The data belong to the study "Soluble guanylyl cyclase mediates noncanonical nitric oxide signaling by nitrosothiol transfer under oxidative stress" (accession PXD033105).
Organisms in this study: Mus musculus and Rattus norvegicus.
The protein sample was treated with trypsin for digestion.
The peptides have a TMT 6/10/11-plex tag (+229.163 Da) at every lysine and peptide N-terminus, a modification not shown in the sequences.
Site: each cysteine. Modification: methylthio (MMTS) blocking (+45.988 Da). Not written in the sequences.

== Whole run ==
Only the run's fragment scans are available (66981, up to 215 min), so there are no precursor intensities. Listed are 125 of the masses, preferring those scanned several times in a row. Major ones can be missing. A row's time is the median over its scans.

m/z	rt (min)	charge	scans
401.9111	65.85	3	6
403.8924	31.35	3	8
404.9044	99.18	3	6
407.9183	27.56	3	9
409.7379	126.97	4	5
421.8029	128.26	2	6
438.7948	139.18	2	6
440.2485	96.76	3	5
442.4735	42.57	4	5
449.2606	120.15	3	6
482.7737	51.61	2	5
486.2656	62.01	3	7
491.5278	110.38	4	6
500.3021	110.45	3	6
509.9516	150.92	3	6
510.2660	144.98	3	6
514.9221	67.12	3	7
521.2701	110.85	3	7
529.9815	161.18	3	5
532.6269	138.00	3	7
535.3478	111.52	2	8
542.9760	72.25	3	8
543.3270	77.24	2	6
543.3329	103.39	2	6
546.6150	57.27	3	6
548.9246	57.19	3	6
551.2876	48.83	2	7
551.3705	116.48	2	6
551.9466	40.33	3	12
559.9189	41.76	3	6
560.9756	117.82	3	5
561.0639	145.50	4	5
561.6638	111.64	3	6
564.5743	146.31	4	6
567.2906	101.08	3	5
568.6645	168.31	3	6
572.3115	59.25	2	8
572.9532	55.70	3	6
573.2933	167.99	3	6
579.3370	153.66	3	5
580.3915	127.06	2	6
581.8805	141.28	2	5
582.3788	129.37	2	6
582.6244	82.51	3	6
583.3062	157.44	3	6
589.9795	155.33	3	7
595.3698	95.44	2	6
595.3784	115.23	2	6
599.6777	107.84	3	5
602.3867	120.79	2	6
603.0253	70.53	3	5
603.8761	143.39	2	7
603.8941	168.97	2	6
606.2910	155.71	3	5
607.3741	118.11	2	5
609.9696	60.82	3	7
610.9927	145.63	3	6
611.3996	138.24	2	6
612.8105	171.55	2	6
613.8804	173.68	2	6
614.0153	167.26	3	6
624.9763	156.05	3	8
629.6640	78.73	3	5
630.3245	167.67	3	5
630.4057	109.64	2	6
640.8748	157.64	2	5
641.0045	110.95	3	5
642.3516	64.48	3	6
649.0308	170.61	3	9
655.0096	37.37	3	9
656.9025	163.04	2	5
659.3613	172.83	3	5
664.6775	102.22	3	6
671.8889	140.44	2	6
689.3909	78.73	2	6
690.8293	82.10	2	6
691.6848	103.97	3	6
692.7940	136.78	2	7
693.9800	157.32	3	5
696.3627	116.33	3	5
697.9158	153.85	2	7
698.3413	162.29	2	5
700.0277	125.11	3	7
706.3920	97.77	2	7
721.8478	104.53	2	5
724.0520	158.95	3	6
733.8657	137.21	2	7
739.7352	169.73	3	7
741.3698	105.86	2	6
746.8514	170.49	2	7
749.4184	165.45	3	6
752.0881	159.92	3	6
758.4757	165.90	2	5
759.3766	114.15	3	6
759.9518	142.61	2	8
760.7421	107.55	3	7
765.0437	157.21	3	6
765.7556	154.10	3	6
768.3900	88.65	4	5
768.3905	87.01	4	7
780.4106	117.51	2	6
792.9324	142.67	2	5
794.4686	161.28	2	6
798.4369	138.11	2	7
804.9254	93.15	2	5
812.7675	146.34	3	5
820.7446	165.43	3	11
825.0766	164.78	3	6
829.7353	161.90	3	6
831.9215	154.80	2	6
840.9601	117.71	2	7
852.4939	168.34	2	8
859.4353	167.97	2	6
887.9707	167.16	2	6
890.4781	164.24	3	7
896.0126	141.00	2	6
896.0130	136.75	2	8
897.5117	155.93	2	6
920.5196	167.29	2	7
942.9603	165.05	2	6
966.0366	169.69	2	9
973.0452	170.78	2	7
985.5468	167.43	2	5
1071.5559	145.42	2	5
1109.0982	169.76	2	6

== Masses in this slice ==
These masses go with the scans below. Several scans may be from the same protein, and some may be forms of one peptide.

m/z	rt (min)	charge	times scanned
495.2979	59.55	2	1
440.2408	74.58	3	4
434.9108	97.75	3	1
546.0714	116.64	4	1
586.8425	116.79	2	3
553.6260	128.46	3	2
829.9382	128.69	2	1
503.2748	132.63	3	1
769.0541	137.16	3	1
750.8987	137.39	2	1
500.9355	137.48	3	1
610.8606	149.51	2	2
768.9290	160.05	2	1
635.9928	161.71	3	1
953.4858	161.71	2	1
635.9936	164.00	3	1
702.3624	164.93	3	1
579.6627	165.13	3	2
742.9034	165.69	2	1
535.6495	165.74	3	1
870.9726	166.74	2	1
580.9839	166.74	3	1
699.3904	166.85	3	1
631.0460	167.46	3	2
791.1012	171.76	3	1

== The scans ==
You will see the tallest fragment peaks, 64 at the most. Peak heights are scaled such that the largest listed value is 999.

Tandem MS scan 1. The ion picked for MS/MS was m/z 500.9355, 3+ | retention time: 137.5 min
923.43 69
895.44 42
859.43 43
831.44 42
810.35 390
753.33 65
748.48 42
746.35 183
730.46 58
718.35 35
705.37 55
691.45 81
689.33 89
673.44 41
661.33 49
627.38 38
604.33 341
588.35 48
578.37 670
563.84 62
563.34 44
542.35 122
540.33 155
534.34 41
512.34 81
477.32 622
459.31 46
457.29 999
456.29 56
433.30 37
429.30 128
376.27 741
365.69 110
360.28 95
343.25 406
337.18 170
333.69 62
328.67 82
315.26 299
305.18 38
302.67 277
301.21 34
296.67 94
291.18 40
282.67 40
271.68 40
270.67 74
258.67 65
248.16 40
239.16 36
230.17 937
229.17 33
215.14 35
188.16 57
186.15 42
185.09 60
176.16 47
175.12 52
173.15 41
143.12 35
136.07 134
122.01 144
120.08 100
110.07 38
Best hit: INM(+15.99)CGLTTK, probability 99%
Protein: Aspartate aminotransferase, cytoplasmic (Got1, P13221, Rattus norvegicus)
Peaks accounted for: [(457.29, "b2"), (230.17, "tag ion"), (376.27, "y1"), (578.37, "y3"), (477.32, "y2"), (343.25, "b1"), (810.35, "b5"), (604.33, "b3"), (315.26, "a1"), (746.35, "b5-CH4SO"), (540.33, "b3-CH4SO"), (429.30, "a2"), (689.33, "b4-CH4SO"), (691.45, "y4"), (923.43, "b6"), (753.33, "b4"), (730.46, "y5-H2O"), (459.31, "y2-H2O"), (859.43, "b6-CH4SO"), (895.44, "a6"), (748.48, "y5"), (673.44, "y4-H2O"), (239.16, "y2 2+"), (215.14, "int(LT)")]

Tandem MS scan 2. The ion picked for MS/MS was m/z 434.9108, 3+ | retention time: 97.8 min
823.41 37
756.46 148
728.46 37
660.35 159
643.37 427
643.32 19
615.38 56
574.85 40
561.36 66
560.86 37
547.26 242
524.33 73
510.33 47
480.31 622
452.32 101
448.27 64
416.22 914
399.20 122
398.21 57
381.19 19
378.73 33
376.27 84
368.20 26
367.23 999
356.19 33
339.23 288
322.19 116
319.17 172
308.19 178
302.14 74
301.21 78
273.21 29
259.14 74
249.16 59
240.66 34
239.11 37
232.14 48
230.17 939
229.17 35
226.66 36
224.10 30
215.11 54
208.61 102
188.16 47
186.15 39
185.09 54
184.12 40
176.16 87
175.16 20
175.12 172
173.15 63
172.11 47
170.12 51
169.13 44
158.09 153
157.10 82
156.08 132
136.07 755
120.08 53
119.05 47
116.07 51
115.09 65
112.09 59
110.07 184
Best hit: HIYLMPSGR, probability 99%
Protein: Aspartate aminotransferase, cytoplasmic (Got1, P13221, Rattus norvegicus)
Peaks accounted for: [(367.23, "b1"), (230.17, "tag ion"), (416.22, "y4"), (136.07, "immonium Y"), (480.31, "b2"), (643.37, "b3"), (339.23, "a1"), (547.26, "y5"), (110.07, "immonium H"), (175.12, "y1"), (319.17, "y3"), (660.35, "y6"), (158.09, "y1-NH3"), (756.46, "b4"), (399.20, "y4-NH3"), (322.19, "b3 2+"), (208.61, "y4 2+"), (452.32, "a2"), (157.10, "int(PS-CO)"), (302.14, "y3-NH3"), (112.09, "immonium R-NH3"), (398.21, "y4-H2O"), (615.38, "a3"), (185.09, "int(PS)"), (215.11, "y2-NH3"), (232.14, "y2"), (184.12, "b1 2+"), (728.46, "a4"), (823.41, "y7"), (240.66, "b2 2+"), (378.73, "b4 2+"), (643.32, "y6-NH3")]

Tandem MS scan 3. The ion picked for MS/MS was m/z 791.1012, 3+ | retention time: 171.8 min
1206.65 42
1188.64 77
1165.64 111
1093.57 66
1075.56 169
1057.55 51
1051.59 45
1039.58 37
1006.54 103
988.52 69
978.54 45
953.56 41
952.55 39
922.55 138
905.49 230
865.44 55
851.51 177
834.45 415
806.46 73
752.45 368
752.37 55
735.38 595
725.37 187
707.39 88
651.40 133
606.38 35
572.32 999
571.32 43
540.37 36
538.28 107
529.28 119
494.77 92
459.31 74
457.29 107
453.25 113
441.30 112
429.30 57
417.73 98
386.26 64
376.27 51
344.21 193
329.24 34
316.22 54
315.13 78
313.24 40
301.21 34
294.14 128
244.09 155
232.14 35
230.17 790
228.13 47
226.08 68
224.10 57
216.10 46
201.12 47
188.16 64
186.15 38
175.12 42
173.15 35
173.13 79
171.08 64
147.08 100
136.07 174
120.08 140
Best hit: NLDYVATSINEAVTKFQ, probability 99%
Protein: Aspartate aminotransferase, cytoplasmic (Got1, P13221, Rattus norvegicus)
Peaks accounted for: [(572.32, "b3"), (230.17, "tag ion"), (735.38, "b4"), (834.45, "b5"), (752.45, "y4"), (905.49, "b6"), (344.21, "b1"), (851.51, "y5"), (136.07, "immonium Y"), (1075.56, "b8-H2O"), (244.09, "int(NE)"), (120.08, "immonium F"), (922.55, "y6"), (651.40, "y3"), (294.14, "y2"), (441.30, "int(TK-H2O)"), (1165.64, "y8"), (457.29, "b2"), (1006.54, "b7"), (147.08, "y1"), (707.39, "a4"), (173.13, "int(SI-CO)"), (315.13, "int(NEA)"), (1188.64, "b9-H2O"), (459.31, "int(TK)"), (806.46, "a5"), (988.52, "b7-H2O"), (226.08, "int(NE-H2O)"), (1093.57, "b8"), (429.30, "a2"), (316.22, "a1"), (201.12, "int(SI)"), (228.13, "int(IN)"), (216.10, "int(NE-CO)"), (978.54, "a7"), (1051.59, "y7"), (1206.65, "b9"), (1039.58, "b15 2+"), (606.38, "int(TKF)")]

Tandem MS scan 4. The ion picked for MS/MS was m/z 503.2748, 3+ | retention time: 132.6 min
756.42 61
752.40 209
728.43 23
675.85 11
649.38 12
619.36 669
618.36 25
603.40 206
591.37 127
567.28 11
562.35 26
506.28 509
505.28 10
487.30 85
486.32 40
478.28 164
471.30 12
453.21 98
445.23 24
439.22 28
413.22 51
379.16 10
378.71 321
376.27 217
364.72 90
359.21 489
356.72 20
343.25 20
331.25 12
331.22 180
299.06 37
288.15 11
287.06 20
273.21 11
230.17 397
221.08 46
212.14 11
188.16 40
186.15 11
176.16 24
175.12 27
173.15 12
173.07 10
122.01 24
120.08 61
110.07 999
Best hit: EFLHCVQK, probability 99%
Protein: Carnitine O-palmitoyltransferase 2, mitochondrial (Cpt2, P18886, Rattus norvegicus)
Peaks accounted for: [(110.07, "immonium H"), (619.36, "b3"), (506.28, "b2"), (359.21, "b1"), (230.17, "tag ion"), (378.71, "b4 2+"), (376.27, "y1"), (752.40, "y4"), (603.40, "y3"), (331.22, "a1"), (478.28, "a2"), (591.37, "a3"), (453.21, "b5 2+"), (487.30, "y2-NH3"), (756.42, "b4"), (120.08, "immonium F"), (486.32, "y2-H2O"), (445.23, "y5 2+"), (728.43, "a4"), (287.06, "int(HC)")]

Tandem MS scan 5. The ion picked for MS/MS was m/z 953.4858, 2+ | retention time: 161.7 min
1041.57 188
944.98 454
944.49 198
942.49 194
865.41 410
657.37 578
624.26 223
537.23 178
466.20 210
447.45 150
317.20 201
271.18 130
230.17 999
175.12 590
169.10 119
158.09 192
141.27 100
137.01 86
Best hit: SCASQLVLGDNSPALR, probability 99%
Protein: Aspartate aminotransferase, cytoplasmic (Got1, P13221, Rattus norvegicus)
Peaks accounted for: [(230.17, "tag ion"), (175.12, "y1"), (657.37, "y6"), (944.98, "precursor-NH3 2+"), (865.41, "b6"), (624.26, "b4"), (466.20, "b2"), (317.20, "b1"), (944.49, "precursor-H2O 2+"), (942.49, "y9"), (158.09, "y1-NH3"), (1041.57, "y10"), (537.23, "b3"), (271.18, "y2-NH3"), (169.10, "int(PA)")]

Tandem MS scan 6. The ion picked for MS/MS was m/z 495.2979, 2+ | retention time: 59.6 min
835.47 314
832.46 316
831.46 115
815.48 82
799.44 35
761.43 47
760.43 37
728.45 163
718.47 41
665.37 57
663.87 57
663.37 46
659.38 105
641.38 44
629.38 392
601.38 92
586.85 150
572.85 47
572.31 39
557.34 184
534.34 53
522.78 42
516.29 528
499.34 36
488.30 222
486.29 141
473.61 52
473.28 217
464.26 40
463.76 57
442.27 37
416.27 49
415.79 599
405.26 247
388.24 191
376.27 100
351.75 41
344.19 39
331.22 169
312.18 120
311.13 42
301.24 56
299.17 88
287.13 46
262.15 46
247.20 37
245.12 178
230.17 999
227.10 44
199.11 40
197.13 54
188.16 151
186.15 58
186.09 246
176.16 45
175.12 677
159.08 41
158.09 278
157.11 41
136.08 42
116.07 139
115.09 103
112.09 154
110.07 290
Best hit: TGQLVSR, probability 98%
Protein: Mitochondrial potassium channel ATP-binding subunit (Abcb8, Q5RKI8, Rattus norvegicus)
Peaks accounted for: [(230.17, "tag ion"), (175.12, "y1"), (516.29, "b3"), (629.38, "b4"), (158.09, "y1-NH3"), (488.30, "a3"), (388.24, "b2"), (245.12, "y2-NH3"), (331.22, "b1"), (728.45, "b5"), (112.09, "immonium R-NH3"), (486.29, "precursor-H2O 2+"), (659.38, "y6"), (601.38, "a4"), (299.17, "int(GQL)"), (815.48, "b6"), (262.15, "y2"), (641.38, "y6-H2O"), (157.11, "y1-H2O"), (344.19, "y3-NH3")]

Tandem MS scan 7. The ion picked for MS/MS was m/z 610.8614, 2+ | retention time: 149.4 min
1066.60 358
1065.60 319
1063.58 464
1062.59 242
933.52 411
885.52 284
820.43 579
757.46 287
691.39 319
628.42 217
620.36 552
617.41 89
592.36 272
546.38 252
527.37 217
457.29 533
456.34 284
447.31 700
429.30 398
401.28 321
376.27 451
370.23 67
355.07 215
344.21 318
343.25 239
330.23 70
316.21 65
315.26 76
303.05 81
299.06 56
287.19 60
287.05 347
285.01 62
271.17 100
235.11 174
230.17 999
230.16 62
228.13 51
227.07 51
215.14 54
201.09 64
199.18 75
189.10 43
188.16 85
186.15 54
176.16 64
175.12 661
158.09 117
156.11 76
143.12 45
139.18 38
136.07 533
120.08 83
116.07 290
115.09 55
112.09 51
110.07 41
Best hit: GGLYAELIR, probability 99%
Protein: Mitochondrial potassium channel ATP-binding subunit (Abcb8, Q5RKI8, Rattus norvegicus)
Peaks accounted for: [(230.17, "tag ion"), (175.12, "y1"), (820.43, "b6"), (620.36, "b4"), (136.07, "immonium Y"), (457.29, "b3"), (933.52, "b7"), (429.30, "a3"), (401.28, "y3"), (691.39, "b5"), (344.21, "b2"), (592.36, "a4"), (158.09, "y1-NH3"), (271.17, "y2-NH3"), (316.21, "a2"), (287.19, "b1"), (112.09, "immonium R-NH3")]

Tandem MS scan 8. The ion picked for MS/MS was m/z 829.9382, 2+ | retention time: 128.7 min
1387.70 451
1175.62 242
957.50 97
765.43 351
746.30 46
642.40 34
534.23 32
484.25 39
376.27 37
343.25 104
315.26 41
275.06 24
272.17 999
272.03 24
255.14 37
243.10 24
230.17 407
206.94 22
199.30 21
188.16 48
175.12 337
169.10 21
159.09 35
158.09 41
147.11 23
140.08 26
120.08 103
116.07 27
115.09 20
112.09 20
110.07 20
Best hit: LIADFRDDPDPR, probability 90%
Protein: Aspartate aminotransferase, cytoplasmic (Got1, P13221, Rattus norvegicus)
Peaks accounted for: [(272.17, "y2"), (1387.70, "b10"), (230.17, "tag ion"), (175.12, "y1"), (1175.62, "b8"), (343.25, "b1"), (120.08, "immonium F"), (315.26, "a1"), (158.09, "y1-NH3"), (484.25, "y4"), (255.14, "y2-NH3"), (642.40, "b4"), (534.23, "int(DFRD)"), (112.09, "immonium R-NH3")]

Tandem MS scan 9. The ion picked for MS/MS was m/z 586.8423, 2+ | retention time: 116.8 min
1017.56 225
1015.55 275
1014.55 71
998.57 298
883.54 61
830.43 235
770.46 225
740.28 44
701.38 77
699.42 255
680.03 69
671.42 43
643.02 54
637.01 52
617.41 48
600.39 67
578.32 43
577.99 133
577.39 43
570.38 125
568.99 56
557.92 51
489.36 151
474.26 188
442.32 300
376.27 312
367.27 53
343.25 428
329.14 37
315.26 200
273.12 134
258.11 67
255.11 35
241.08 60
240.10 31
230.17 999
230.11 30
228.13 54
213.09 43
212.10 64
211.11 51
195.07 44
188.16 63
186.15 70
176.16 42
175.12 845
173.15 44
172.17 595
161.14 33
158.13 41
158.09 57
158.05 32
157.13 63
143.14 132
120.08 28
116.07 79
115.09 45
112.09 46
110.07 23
Best hit: IVQEALDR, probability 98%
Protein: Mitochondrial potassium channel ATP-binding subunit (Abcb8, Q5RKI8, Rattus norvegicus) (or a close relative)
Peaks accounted for: [(230.17, "tag ion"), (175.12, "y1"), (343.25, "b1"), (442.32, "b2"), (998.57, "b7"), (699.42, "b4"), (830.43, "y7"), (770.46, "b5"), (315.26, "a1"), (474.26, "y4"), (273.12, "y2-NH3"), (570.38, "b3"), (258.11, "int(QE)"), (883.54, "b6"), (158.09, "y1-NH3"), (228.13, "int(VQ)"), (112.09, "immonium R-NH3"), (671.42, "a4"), (578.32, "precursor-NH3 2+"), (329.14, "int(QEA)"), (240.10, "int(QE-H2O)"), (230.11, "int(QE-CO)")]

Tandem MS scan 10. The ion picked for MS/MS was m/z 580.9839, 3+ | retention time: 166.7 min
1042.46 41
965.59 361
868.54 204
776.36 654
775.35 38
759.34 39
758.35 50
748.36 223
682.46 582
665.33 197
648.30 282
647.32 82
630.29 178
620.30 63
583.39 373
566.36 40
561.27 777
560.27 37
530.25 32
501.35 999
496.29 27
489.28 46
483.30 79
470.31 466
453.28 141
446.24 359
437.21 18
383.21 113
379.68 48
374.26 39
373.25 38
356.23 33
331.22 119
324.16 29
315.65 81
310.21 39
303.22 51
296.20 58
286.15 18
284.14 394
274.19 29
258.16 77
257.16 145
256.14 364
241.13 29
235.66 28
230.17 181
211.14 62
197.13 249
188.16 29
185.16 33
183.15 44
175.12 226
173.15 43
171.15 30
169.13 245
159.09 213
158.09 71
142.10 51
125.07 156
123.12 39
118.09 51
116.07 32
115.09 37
Best hit: TDDSQPWVLPVVR, probability 99%
Protein: Aspartate aminotransferase, cytoplasmic (Got1, P13221, Rattus norvegicus)
Peaks accounted for: [(561.27, "b3"), (776.36, "b5"), (682.46, "y6"), (470.31, "y4"), (284.14, "int(PW)"), (583.39, "y5"), (256.14, "int(PW-CO)"), (965.59, "y8"), (446.24, "b2"), (648.30, "b4"), (197.13, "int(PV)"), (169.13, "int(PV-CO)"), (175.12, "y1"), (748.36, "a5"), (159.09, "immonium W"), (868.54, "y7"), (230.17, "tag ion"), (630.29, "b4-H2O"), (257.16, "y2-NH3"), (453.28, "y4-NH3"), (331.22, "b1"), (383.21, "int(PWV)"), (483.30, "y8 2+"), (258.16, "int(WV-CO)"), (158.09, "y1-NH3"), (620.30, "a4"), (211.14, "int(LP)"), (296.20, "int(PVV)"), (303.22, "a1"), (758.35, "b5-H2O"), (183.15, "int(LP-CO)"), (1042.46, "b7-NH3"), (566.36, "y5-NH3"), (759.34, "b5-NH3"), (310.21, "int(VLP)"), (373.25, "y3"), (356.23, "y3-NH3"), (274.19, "y2"), (235.66, "y4 2+"), (496.29, "int(PWVL)"), (286.15, "int(WV)")]

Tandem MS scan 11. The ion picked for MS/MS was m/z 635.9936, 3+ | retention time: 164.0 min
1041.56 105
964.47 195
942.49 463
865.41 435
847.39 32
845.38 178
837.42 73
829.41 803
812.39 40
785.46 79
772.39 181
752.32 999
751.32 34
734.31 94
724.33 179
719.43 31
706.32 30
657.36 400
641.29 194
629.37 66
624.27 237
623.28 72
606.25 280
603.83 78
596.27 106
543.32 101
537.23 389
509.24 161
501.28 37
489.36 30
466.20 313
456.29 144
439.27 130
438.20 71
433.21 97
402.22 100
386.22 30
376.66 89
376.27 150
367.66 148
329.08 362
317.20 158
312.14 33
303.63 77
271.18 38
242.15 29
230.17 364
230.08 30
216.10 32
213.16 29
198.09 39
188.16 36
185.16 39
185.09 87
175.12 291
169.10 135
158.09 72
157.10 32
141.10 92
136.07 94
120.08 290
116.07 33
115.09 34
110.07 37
The same neutral mass as scan 5, at another charge, but 2 min later. Shared peaks include that scan's b2, b3, b4, b6, y1, y6, y9 and y10.
Best hit: SCASQLVLGDNSPALR, probability 99%
Protein: Aspartate aminotransferase, cytoplasmic (Got1, P13221, Rattus norvegicus)
Peaks accounted for: [(752.32, "b5"), (829.41, "y8"), (942.49, "y9"), (865.41, "b6"), (657.36, "y6"), (537.23, "b3"), (230.17, "tag ion"), (466.20, "b2"), (175.12, "y1"), (606.25, "b4-H2O"), (624.27, "b4"), (964.47, "b7"), (772.39, "y7"), (724.33, "a5"), (509.24, "a3"), (317.20, "b1"), (456.29, "y4"), (169.10, "int(PA)"), (439.27, "y4-NH3"), (596.27, "a4"), (1041.56, "y10"), (543.32, "y5"), (734.31, "b5-H2O"), (141.10, "int(PA-CO)"), (185.09, "int(SP)"), (837.42, "a6"), (158.09, "y1-NH3"), (438.20, "a2"), (812.39, "y8-NH3"), (185.16, "int(LV-CO)"), (198.09, "int(SQ-H2O)"), (271.18, "y2-NH3"), (847.39, "b6-H2O"), (216.10, "int(SQ)"), (157.10, "int(SP-CO)"), (230.08, "int(DN)"), (213.16, "int(LV)"), (242.15, "int(QL)")]

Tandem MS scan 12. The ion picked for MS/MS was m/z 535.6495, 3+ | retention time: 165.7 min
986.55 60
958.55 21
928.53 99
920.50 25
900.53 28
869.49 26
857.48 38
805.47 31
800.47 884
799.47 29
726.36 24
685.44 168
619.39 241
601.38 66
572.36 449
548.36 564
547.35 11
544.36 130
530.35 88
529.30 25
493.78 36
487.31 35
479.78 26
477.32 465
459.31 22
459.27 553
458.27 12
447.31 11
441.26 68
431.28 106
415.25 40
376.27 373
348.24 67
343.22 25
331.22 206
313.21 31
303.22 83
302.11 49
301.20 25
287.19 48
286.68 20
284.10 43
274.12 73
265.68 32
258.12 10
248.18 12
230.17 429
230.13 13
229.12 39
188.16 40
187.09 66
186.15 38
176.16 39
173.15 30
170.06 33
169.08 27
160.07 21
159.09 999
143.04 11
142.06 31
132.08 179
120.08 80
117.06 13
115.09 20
Best hit: TQILDWAATK, probability 99%
Protein: Endoglin (Eng, A0ABK0LGP3, Rattus norvegicus)
Peaks accounted for: [(159.09, "immonium W"), (800.47, "b5"), (548.36, "y3"), (459.27, "b2"), (477.32, "y2"), (572.36, "b3"), (230.17, "tag ion"), (376.27, "y1"), (619.39, "y4"), (331.22, "b1"), (685.44, "b4"), (544.36, "a3"), (431.28, "a2"), (530.35, "y3-H2O"), (303.22, "a1"), (274.12, "int(DW-CO)"), (441.26, "b2-H2O"), (601.38, "y4-H2O"), (986.55, "b6"), (302.11, "int(DW)"), (229.12, "int(LD)"), (265.68, "y3-H2O 2+"), (805.47, "y5"), (301.20, "y4-H2O 2+"), (920.50, "y6"), (459.31, "y2-H2O"), (958.55, "a6"), (230.13, "int(WA-CO)"), (258.12, "int(WA)")]

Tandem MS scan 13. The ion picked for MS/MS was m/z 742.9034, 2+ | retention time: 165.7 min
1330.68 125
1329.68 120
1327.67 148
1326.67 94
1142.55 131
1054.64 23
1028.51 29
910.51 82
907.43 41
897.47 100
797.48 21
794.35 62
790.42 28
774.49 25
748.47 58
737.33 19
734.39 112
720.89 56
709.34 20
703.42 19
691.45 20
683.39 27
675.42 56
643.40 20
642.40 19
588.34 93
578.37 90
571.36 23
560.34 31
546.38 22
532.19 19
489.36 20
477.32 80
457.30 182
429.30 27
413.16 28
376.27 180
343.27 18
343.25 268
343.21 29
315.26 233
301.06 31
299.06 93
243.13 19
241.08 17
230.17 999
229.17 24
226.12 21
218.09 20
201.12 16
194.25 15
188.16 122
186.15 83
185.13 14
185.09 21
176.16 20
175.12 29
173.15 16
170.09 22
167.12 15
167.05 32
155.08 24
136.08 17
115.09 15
Relative to scan 1, this peptide measures about 15.99 Da lighter. The peaks in common include that scan's b1, b2, y1, y2, y3, y4 and y5. Shifted by that mass: scan 1's b3 to 588.34, b4 to 737.33, b5 to 794.35, b6 to 907.43.
Best hit: INMCGLTTK, probability 99%
Protein: Aspartate aminotransferase, cytoplasmic (Got1, P13221, Rattus norvegicus)
Peaks accounted for: [(230.17, "tag ion"), (343.25, "b1"), (315.26, "a1"), (457.30, "b2"), (376.27, "y1"), (1142.55, "y8"), (734.39, "precursor-NH3 2+"), (897.47, "y6"), (588.34, "b3"), (578.37, "y3"), (477.32, "y2"), (794.35, "b5"), (748.47, "y5"), (907.43, "b6"), (560.34, "a3"), (1028.51, "y7"), (429.30, "a2"), (691.45, "y4"), (709.34, "a4"), (737.33, "b4")]

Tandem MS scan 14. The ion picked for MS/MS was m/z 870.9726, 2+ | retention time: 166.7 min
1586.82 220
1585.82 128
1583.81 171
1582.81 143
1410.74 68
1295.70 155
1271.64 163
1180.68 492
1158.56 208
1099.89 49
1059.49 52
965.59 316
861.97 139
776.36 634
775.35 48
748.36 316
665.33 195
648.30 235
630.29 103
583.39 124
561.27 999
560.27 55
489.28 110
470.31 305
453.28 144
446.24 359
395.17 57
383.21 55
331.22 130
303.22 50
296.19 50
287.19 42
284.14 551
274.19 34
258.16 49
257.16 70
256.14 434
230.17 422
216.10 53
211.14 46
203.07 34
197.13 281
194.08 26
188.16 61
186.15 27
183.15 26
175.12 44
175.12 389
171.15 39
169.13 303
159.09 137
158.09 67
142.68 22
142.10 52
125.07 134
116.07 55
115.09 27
The same neutral mass as scan 10, at another charge and at about the same time. The peaks in common include that scan's b3, b4, b5, y1, y2, y4, y5 and y8.
Best hit: TDDSQPWVLPVVR, probability 99%
Protein: Aspartate aminotransferase, cytoplasmic (Got1, P13221, Rattus norvegicus)
Peaks accounted for: [(561.27, "b3"), (776.36, "b5"), (284.14, "int(PW)"), (1180.68, "y10"), (256.14, "int(PW-CO)"), (230.17, "tag ion"), (175.12, "y1"), (446.24, "b2"), (748.36, "a5"), (965.59, "y8"), (470.31, "y4"), (169.13, "int(PV-CO)"), (197.13, "int(PV)"), (648.30, "b4"), (1158.56, "b8"), (1271.64, "b9"), (1295.70, "y11"), (453.28, "y4-NH3"), (861.97, "precursor-H2O 2+"), (159.09, "immonium W"), (331.22, "b1"), (583.39, "y5"), (630.29, "b4-H2O"), (257.16, "y2-NH3"), (1410.74, "y12"), (158.09, "y1-NH3"), (383.21, "int(PWV)"), (216.10, "int(SQ)"), (1059.49, "b7"), (296.19, "int(PVV)"), (303.22, "a1"), (211.14, "int(LP)"), (274.19, "y2"), (203.07, "int(DS)"), (183.15, "int(LP-CO)")]

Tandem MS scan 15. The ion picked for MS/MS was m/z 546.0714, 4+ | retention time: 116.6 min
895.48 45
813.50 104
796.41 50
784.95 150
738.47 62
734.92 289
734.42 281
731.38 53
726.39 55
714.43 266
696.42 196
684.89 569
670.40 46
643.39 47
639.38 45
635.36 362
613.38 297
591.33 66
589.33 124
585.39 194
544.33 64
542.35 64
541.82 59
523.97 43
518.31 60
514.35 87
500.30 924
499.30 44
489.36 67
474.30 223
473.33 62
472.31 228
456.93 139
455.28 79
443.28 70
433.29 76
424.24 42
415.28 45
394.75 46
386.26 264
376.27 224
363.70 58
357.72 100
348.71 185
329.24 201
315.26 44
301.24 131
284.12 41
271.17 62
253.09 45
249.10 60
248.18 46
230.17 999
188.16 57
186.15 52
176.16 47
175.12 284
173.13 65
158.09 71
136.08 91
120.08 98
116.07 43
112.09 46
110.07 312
Best hit: VGNLTVVGKEHDSVLR, probability 99%
Protein: Aspartate aminotransferase, cytoplasmic (Got1, P13221, Rattus norvegicus)
Peaks accounted for: [(230.17, "tag ion"), (500.30, "b3"), (684.89, "y10 2+"), (635.36, "y9 2+"), (110.07, "immonium H"), (613.38, "b4"), (734.92, "y11 2+ isotope"), (175.12, "y1"), (734.42, "y11 2+"), (714.43, "b5"), (386.26, "b2"), (472.31, "a3"), (474.30, "y4"), (329.24, "b1"), (696.42, "b5-H2O"), (585.39, "a4"), (784.95, "y12 2+"), (456.93, "y10 3+"), (301.24, "a1"), (589.33, "y5"), (813.50, "b6"), (514.35, "int(VGK)"), (158.09, "y1-NH3"), (544.33, "int(GKE)"), (271.17, "y2-NH3"), (541.82, "precursor-NH3 4+"), (363.70, "y6 2+"), (726.39, "y6"), (643.39, "int(VGKE)"), (112.09, "immonium R-NH3"), (415.28, "int(GK)"), (253.09, "int(HD)")]

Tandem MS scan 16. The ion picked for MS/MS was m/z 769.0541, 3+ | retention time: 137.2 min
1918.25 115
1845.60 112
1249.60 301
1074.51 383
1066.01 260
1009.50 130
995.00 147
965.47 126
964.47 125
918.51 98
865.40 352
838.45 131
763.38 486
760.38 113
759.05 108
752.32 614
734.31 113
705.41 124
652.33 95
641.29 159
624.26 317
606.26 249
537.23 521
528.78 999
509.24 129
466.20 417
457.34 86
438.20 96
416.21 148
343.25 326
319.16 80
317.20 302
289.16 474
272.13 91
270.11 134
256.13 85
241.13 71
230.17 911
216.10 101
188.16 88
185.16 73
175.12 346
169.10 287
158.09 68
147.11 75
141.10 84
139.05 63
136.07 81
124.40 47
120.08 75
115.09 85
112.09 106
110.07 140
Against scan 11, the neutral mass is about 399.18 Da heavier. Shared peaks include that scan's b1, b2, b3, b4, b5, b6, b7 and y1.
Best hit: SCASQLVLGDNSPALRENR, probability 99%
Protein: Aspartate aminotransferase, cytoplasmic (Got1, P13221, Rattus norvegicus)
Peaks accounted for: [(528.78, "y9 2+"), (230.17, "tag ion"), (752.32, "b5"), (537.23, "b3"), (763.38, "precursor-NH3 3+"), (289.16, "y2"), (466.20, "b2"), (865.40, "b6"), (175.12, "y1"), (624.26, "b4"), (317.20, "b1"), (1249.60, "b10"), (169.10, "int(PA)"), (1066.01, "b18 2+"), (606.26, "b4-H2O"), (838.45, "y7-NH3"), (509.24, "a3"), (965.47, "b7 isotope"), (964.47, "b7"), (734.31, "b5-H2O"), (112.09, "immonium R-NH3"), (216.10, "int(SQ)"), (438.20, "a2"), (272.13, "y2-NH3"), (256.13, "int(SPA)"), (141.10, "int(PA-CO)"), (158.09, "y1-NH3")]

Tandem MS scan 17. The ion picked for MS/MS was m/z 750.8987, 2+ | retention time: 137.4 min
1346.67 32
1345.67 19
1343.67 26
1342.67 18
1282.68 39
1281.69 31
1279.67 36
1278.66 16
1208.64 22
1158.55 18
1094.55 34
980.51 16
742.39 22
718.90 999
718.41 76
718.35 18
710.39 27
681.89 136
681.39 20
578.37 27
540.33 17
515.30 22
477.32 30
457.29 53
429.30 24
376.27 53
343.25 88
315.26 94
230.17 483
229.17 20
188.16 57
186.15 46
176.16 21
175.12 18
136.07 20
The same neutral mass as scan 1, in a different charge state and at about the same time. Recurring here: that scan's b1, b2, y1, y2 and y3.
Best hit: INM(+15.99)CGLTTK, probability 99%
Protein: Aspartate aminotransferase, cytoplasmic (Got1, P13221, Rattus norvegicus)
Peaks accounted for: [(718.90, "precursor-CH4SO 2+"), (230.17, "tag ion"), (315.26, "a1"), (343.25, "b1"), (457.29, "b2"), (376.27, "y1"), (1094.55, "y8-CH4SO"), (477.32, "y2"), (578.37, "y3"), (429.30, "a2"), (742.39, "precursor-NH3 2+"), (1158.55, "y8"), (540.33, "b3-CH4SO"), (980.51, "y7-CH4SO")]

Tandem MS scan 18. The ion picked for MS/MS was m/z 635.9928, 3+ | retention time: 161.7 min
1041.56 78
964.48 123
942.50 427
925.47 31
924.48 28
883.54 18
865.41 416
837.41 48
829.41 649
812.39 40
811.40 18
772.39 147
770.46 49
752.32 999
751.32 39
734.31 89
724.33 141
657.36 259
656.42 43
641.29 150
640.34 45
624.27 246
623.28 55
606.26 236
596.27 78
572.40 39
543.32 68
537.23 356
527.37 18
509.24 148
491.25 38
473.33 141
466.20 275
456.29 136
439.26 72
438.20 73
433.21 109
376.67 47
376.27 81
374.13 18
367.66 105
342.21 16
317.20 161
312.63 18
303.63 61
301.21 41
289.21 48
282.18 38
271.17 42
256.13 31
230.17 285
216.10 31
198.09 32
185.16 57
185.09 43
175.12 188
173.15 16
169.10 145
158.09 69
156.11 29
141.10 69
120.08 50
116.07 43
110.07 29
Same neutral mass as scan 5, in a different charge state and at about the same time. Recurring here: that scan's b2, b3, b4, b6, y1, y6, y9 and y10.
Best hit: SCASQLVLGDNSPALR, probability 99%
Protein: Aspartate aminotransferase, cytoplasmic (Got1, P13221, Rattus norvegicus)
Peaks accounted for: [(752.32, "b5"), (829.41, "y8"), (942.50, "y9"), (865.41, "b6"), (537.23, "b3"), (230.17, "tag ion"), (466.20, "b2"), (657.36, "y6"), (624.27, "b4"), (606.26, "b4-H2O"), (175.12, "y1"), (317.20, "b1"), (509.24, "a3"), (772.39, "y7"), (169.10, "int(PA)"), (724.33, "a5"), (456.29, "y4"), (964.48, "b7"), (734.31, "b5-H2O"), (1041.56, "y10"), (596.27, "a4"), (438.20, "a2"), (439.26, "y4-NH3"), (158.09, "y1-NH3"), (141.10, "int(PA-CO)"), (543.32, "y5"), (289.21, "a1"), (837.41, "a6"), (640.34, "y6-NH3"), (185.09, "int(SP)"), (271.17, "y2-NH3"), (812.39, "y8-NH3"), (282.18, "int(PAL)"), (198.09, "int(SQ-H2O)"), (216.10, "int(SQ)"), (256.13, "int(SPA)"), (925.47, "y9-NH3"), (924.48, "y9-H2O"), (811.40, "y8-H2O"), (374.13, "int(GDNS)"), (342.21, "y3-NH3")]

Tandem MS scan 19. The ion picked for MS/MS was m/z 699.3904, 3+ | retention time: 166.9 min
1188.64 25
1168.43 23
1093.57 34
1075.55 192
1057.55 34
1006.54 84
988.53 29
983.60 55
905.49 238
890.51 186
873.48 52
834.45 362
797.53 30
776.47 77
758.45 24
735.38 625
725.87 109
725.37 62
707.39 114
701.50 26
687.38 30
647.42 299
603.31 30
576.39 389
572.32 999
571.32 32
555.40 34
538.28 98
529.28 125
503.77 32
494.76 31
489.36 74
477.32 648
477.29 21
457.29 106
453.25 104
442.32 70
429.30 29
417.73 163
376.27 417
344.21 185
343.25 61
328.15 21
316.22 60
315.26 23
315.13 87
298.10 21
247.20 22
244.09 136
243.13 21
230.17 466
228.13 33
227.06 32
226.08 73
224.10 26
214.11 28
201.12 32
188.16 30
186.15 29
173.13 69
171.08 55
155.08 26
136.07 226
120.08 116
Compared with scan 3, this peptide measures about 275.13 Da lighter. Shared peaks include that scan's b1, b2, b3, b4, b5, b6, b7 and b8. Shifted by that mass: that scan's y3 to 376.27 (y1 here), y4 to 477.32 (y2 here), y5 to 576.39 (y3 here), y6 to 647.42 (y4 here), y7 to 776.47 (y5 here).
Best hit: NLDYVATSINEAVTK, probability 99%
Protein: Aspartate aminotransferase, cytoplasmic (Got1, P13221, Rattus norvegicus)
Peaks accounted for: [(572.32, "b3"), (477.32, "y2"), (735.38, "b4"), (230.17, "tag ion"), (376.27, "y1"), (576.39, "y3"), (834.45, "b5"), (647.42, "y4"), (905.49, "b6"), (136.07, "immonium Y"), (1075.55, "b8-H2O"), (890.51, "y6"), (344.21, "b1"), (244.09, "int(NE)"), (707.39, "a4"), (457.29, "b2"), (315.13, "int(NEA)"), (1006.54, "b7"), (776.47, "y5"), (226.08, "int(NE-H2O)"), (173.13, "int(SI-CO)"), (316.22, "a1"), (873.48, "y6-NH3"), (1093.57, "b8"), (228.13, "int(IN)"), (201.12, "int(SI)"), (429.30, "a2"), (988.53, "b7-H2O"), (1188.64, "b9-H2O"), (758.45, "y5-H2O")]

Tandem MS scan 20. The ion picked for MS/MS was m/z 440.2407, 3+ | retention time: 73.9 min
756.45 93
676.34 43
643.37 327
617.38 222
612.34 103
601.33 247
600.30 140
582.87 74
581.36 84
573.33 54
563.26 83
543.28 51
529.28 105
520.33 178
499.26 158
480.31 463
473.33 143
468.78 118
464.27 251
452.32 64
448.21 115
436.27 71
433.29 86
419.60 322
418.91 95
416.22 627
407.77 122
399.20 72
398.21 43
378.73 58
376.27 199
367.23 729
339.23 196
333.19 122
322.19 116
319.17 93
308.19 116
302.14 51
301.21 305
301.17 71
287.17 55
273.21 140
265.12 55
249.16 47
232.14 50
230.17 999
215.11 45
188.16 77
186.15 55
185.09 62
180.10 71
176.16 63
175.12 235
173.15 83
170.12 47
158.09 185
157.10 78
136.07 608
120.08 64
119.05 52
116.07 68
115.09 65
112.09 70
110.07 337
Relative to scan 2, the neutral mass is about 15.99 Da heavier. Recurring here: scan 2's b3, b3 2+, b4, b4 2+, y1, y2, y3 and y4. Shifted by that mass: that scan's y5 to 563.26, y6 to 676.34.
Best hit: HIYLM(+15.99)PSGR, probability 99%
Protein: Aspartate aminotransferase, cytoplasmic (Got1, P13221, Rattus norvegicus)
Peaks accounted for: [(230.17, "tag ion"), (367.23, "b1"), (416.22, "y4"), (136.07, "immonium Y"), (480.31, "b2"), (110.07, "immonium H"), (643.37, "b3"), (175.12, "y1"), (339.23, "a1"), (158.09, "y1-NH3"), (499.26, "y5-CH4SO"), (322.19, "b3 2+"), (612.34, "y6-CH4SO"), (418.91, "precursor-CH4SO 3+"), (756.45, "b4"), (319.17, "y3"), (563.26, "y5"), (157.10, "int(PS-CO)"), (399.20, "y4-NH3"), (112.09, "immonium R-NH3"), (452.32, "a2"), (185.09, "int(PS)"), (378.73, "b4 2+"), (302.14, "y3-NH3"), (232.14, "y2"), (215.11, "y2-NH3"), (398.21, "y4-H2O"), (676.34, "y6")]

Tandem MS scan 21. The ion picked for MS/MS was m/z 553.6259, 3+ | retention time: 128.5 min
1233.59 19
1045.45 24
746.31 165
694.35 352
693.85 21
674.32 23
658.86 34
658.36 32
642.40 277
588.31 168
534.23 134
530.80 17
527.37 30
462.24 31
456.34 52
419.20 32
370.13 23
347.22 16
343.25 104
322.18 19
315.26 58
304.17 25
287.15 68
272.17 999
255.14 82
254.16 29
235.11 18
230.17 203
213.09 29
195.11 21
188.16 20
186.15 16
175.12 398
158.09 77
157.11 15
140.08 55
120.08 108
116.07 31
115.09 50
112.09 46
The same neutral mass as scan 8, at another charge and at about the same time. Recurring here: that scan's b1, b4, y1 and y2.
Best hit: LIADFRDDPDPR, probability 99%
Protein: Aspartate aminotransferase, cytoplasmic (Got1, P13221, Rattus norvegicus)
Peaks accounted for: [(272.17, "y2"), (175.12, "y1"), (694.35, "b10 2+"), (642.40, "b4"), (230.17, "tag ion"), (588.31, "b8 2+"), (534.23, "int(DFRD)"), (120.08, "immonium F"), (343.25, "b1"), (255.14, "y2-NH3"), (158.09, "y1-NH3"), (315.26, "a1"), (456.34, "b2"), (112.09, "immonium R-NH3"), (419.20, "int(DFR)"), (527.37, "b3"), (254.16, "y2-H2O"), (213.09, "int(DP)"), (304.17, "int(FR)"), (530.80, "b7 2+"), (157.11, "y1-H2O")]

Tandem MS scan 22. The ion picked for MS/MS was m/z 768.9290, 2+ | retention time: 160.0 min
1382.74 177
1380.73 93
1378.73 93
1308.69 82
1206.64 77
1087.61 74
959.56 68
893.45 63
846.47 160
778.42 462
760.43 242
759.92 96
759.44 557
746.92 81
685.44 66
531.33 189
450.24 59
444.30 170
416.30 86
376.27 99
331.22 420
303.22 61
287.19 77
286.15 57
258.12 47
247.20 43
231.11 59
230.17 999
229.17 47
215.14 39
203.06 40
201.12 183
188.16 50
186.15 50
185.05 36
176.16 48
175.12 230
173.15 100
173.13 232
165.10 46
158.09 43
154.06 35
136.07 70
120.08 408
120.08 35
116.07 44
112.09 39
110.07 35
Best hit: TLSIDSIQFQR, probability 99%
Protein: Carnitine O-palmitoyltransferase 2, mitochondrial (Cpt2, P18886, Rattus norvegicus)
Peaks accounted for: [(230.17, "tag ion"), (759.44, "b5"), (778.42, "y6"), (331.22, "b1"), (120.08, "immonium F"), (173.13, "int(LS-CO)"), (175.12, "y1"), (531.33, "b3"), (201.12, "int(LS)"), (444.30, "b2"), (846.47, "b6"), (759.92, "precursor-H2O 2+"), (416.30, "a2"), (1206.64, "y10"), (1087.61, "b8"), (959.56, "b7"), (893.45, "y7"), (303.22, "a1"), (450.24, "y3"), (286.15, "y2-NH3"), (158.09, "y1-NH3"), (203.06, "int(DS)"), (112.09, "immonium R-NH3"), (185.05, "int(DS-H2O)")]

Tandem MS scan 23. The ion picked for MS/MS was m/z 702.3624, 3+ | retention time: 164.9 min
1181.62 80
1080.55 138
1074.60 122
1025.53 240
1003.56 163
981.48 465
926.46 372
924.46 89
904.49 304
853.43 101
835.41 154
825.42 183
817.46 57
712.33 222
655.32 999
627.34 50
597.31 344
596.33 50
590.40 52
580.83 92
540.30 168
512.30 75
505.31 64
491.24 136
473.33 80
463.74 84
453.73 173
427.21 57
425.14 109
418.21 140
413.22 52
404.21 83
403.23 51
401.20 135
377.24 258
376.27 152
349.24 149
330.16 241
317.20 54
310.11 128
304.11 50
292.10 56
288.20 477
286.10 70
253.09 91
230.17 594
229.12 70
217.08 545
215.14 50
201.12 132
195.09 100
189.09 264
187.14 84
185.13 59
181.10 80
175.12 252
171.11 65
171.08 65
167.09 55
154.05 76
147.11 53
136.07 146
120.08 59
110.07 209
Best hit: FYDPTAGVVTLDGHDLR, probability 99%
Protein: Mitochondrial potassium channel ATP-binding subunit (Abcb8, Q5RKI8, Rattus norvegicus)
Peaks accounted for: [(655.32, "b3"), (230.17, "tag ion"), (288.20, "y2"), (981.48, "b7"), (926.46, "y8"), (597.31, "y5"), (377.24, "b1"), (175.12, "y1"), (330.16, "int(TLD)"), (1025.53, "y9"), (712.33, "y6"), (110.07, "immonium H"), (825.42, "y7"), (540.30, "b2"), (835.41, "b5-H2O"), (349.24, "a1"), (136.07, "immonium Y"), (1080.55, "b8"), (201.12, "int(VT)"), (310.11, "int(DGH)"), (425.14, "int(DGHD)"), (853.43, "b5"), (195.09, "int(GH)"), (253.09, "int(HD)"), (924.46, "b6"), (463.74, "y8 2+"), (187.14, "int(TL-CO)"), (1181.62, "y11"), (512.30, "a2"), (229.12, "int(LD)"), (120.08, "immonium F"), (167.09, "int(GH-CO)"), (413.22, "y7 2+"), (403.23, "y3"), (215.14, "int(TL)"), (627.34, "a3")]

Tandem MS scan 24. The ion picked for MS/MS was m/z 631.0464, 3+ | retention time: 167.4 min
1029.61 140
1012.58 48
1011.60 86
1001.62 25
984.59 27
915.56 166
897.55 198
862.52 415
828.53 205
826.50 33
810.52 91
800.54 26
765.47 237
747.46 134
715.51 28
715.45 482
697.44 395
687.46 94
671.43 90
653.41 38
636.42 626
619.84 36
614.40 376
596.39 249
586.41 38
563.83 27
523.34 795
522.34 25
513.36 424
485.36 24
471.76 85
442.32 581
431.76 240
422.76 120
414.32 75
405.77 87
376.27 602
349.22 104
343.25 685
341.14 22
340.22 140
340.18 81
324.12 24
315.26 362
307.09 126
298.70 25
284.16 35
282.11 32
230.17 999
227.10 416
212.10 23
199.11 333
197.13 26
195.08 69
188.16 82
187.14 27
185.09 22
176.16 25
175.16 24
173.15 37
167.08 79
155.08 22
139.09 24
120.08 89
Best hit: IVATTLSNPELFK, probability 99%
Protein: Aspartate aminotransferase, cytoplasmic (Got1, P13221, Rattus norvegicus)
Peaks accounted for: [(230.17, "tag ion"), (523.34, "y2"), (343.25, "b1"), (636.42, "y3"), (376.27, "y1"), (442.32, "b2"), (715.45, "b5"), (513.36, "b3"), (227.10, "int(PE)"), (862.52, "y5"), (697.44, "b5-H2O"), (614.40, "b4"), (315.26, "a1"), (199.11, "int(PE-CO)"), (596.39, "b4-H2O"), (431.76, "y5 2+"), (765.47, "y4"), (828.53, "b6"), (897.55, "b7-H2O"), (915.56, "b7"), (1029.61, "b8"), (747.46, "y4-H2O"), (422.76, "y5-H2O 2+"), (687.46, "a5"), (810.52, "b6-H2O"), (120.08, "immonium F"), (1011.60, "b8-H2O"), (340.18, "int(PEL)"), (414.32, "a2"), (1012.58, "b8-NH3"), (586.41, "a4"), (800.54, "a6"), (1001.62, "a8"), (485.36, "a3"), (212.10, "int(NP)"), (341.14, "int(NPE)")]

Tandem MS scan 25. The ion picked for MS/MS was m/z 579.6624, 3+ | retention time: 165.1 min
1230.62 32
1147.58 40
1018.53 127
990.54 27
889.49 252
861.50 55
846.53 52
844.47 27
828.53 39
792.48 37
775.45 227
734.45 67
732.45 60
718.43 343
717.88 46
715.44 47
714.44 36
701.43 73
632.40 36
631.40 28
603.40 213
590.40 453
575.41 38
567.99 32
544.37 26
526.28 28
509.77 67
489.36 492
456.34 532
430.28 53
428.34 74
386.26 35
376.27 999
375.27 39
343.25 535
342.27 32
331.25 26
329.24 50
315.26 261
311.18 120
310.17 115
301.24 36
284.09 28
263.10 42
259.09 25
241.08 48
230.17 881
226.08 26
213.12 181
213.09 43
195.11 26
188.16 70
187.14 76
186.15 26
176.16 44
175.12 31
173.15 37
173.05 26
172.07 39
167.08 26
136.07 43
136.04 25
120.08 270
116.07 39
Best hit: LIFDGNEETLK, probability 99%
Protein: Carnitine O-palmitoyltransferase 2, mitochondrial (Cpt2, P18886, Rattus norvegicus)
Peaks accounted for: [(376.27, "y1"), (230.17, "tag ion"), (343.25, "b1"), (456.34, "b2"), (489.36, "y2"), (590.40, "y3"), (718.43, "b4"), (120.08, "immonium F"), (315.26, "a1"), (889.49, "b6"), (775.45, "b5"), (603.40, "b3"), (1018.53, "b7"), (428.34, "a2"), (701.43, "y4-H2O"), (861.50, "a6"), (241.08, "int(EE-H2O)"), (263.10, "int(FD)"), (1147.58, "b8"), (172.07, "int(GN)"), (575.41, "a3"), (1230.62, "b9-H2O"), (990.54, "a7"), (173.05, "int(DG)"), (259.09, "int(EE)")]

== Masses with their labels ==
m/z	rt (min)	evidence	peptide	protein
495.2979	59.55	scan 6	TGQLVSR	Abcb8
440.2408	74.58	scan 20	HIYLM(+15.99)PSGR	Got1
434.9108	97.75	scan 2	HIYLMPSGR	Got1
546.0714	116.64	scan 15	VGNLTVVGKEHDSVLR	Got1
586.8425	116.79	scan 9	IVQEALDR	Abcb8 (or a close relative)
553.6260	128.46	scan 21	LIADFRDDPDPR	Got1
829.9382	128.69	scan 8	LIADFRDDPDPR	Got1
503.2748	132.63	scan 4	EFLHCVQK	Cpt2
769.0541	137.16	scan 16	SCASQLVLGDNSPALRENR	Got1
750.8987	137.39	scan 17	INM(+15.99)CGLTTK	Got1
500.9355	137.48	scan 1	INM(+15.99)CGLTTK	Got1
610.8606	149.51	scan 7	GGLYAELIR	Abcb8
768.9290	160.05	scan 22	TLSIDSIQFQR	Cpt2
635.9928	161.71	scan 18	SCASQLVLGDNSPALR	Got1
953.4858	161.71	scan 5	SCASQLVLGDNSPALR	Got1
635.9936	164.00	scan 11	SCASQLVLGDNSPALR	Got1
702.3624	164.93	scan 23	FYDPTAGVVTLDGHDLR	Abcb8
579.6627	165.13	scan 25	LIFDGNEETLK	Cpt2
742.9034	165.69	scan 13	INMCGLTTK	Got1
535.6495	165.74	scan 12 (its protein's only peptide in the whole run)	TQILDWAATK	Eng (rests on one peptide)
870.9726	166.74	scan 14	TDDSQPWVLPVVR	Got1
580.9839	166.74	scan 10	TDDSQPWVLPVVR	Got1
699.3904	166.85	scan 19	NLDYVATSINEAVTK	Got1
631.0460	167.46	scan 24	IVATTLSNPELFK	Got1
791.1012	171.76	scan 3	NLDYVATSINEAVTKFQ	Got1

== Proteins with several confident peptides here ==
- Scans 1, 2, 3, 5, 8, 10, 11, 13, 14, 15, 16, 17, 18, 19, 20, 21 and 24: 10 peptides of Aspartate aminotransferase, cytoplasmic (Got1, P13221, Rattus norvegicus). These scans cover residues 21-32, 43-55, 82-100, 268-283, 306-318 and 379-413 of its 413 residues.
- Scans 4, 22 and 25: 3 peptides of Carnitine O-palmitoyltransferase 2, mitochondrial (Cpt2, P18886, Rattus norvegicus). These scans cover residues 306-316, 440-450 and 635-642 of its 658 residues.
- Scans 6, 7, 9 and 23: 4 peptides of Mitochondrial potassium channel ATP-binding subunit (Abcb8, Q5RKI8, Rattus norvegicus). These scans cover residues 230-236, 505-521, 631-638 and 682-690 of its 714 residues. 1 of the peptides could also come from a close relative.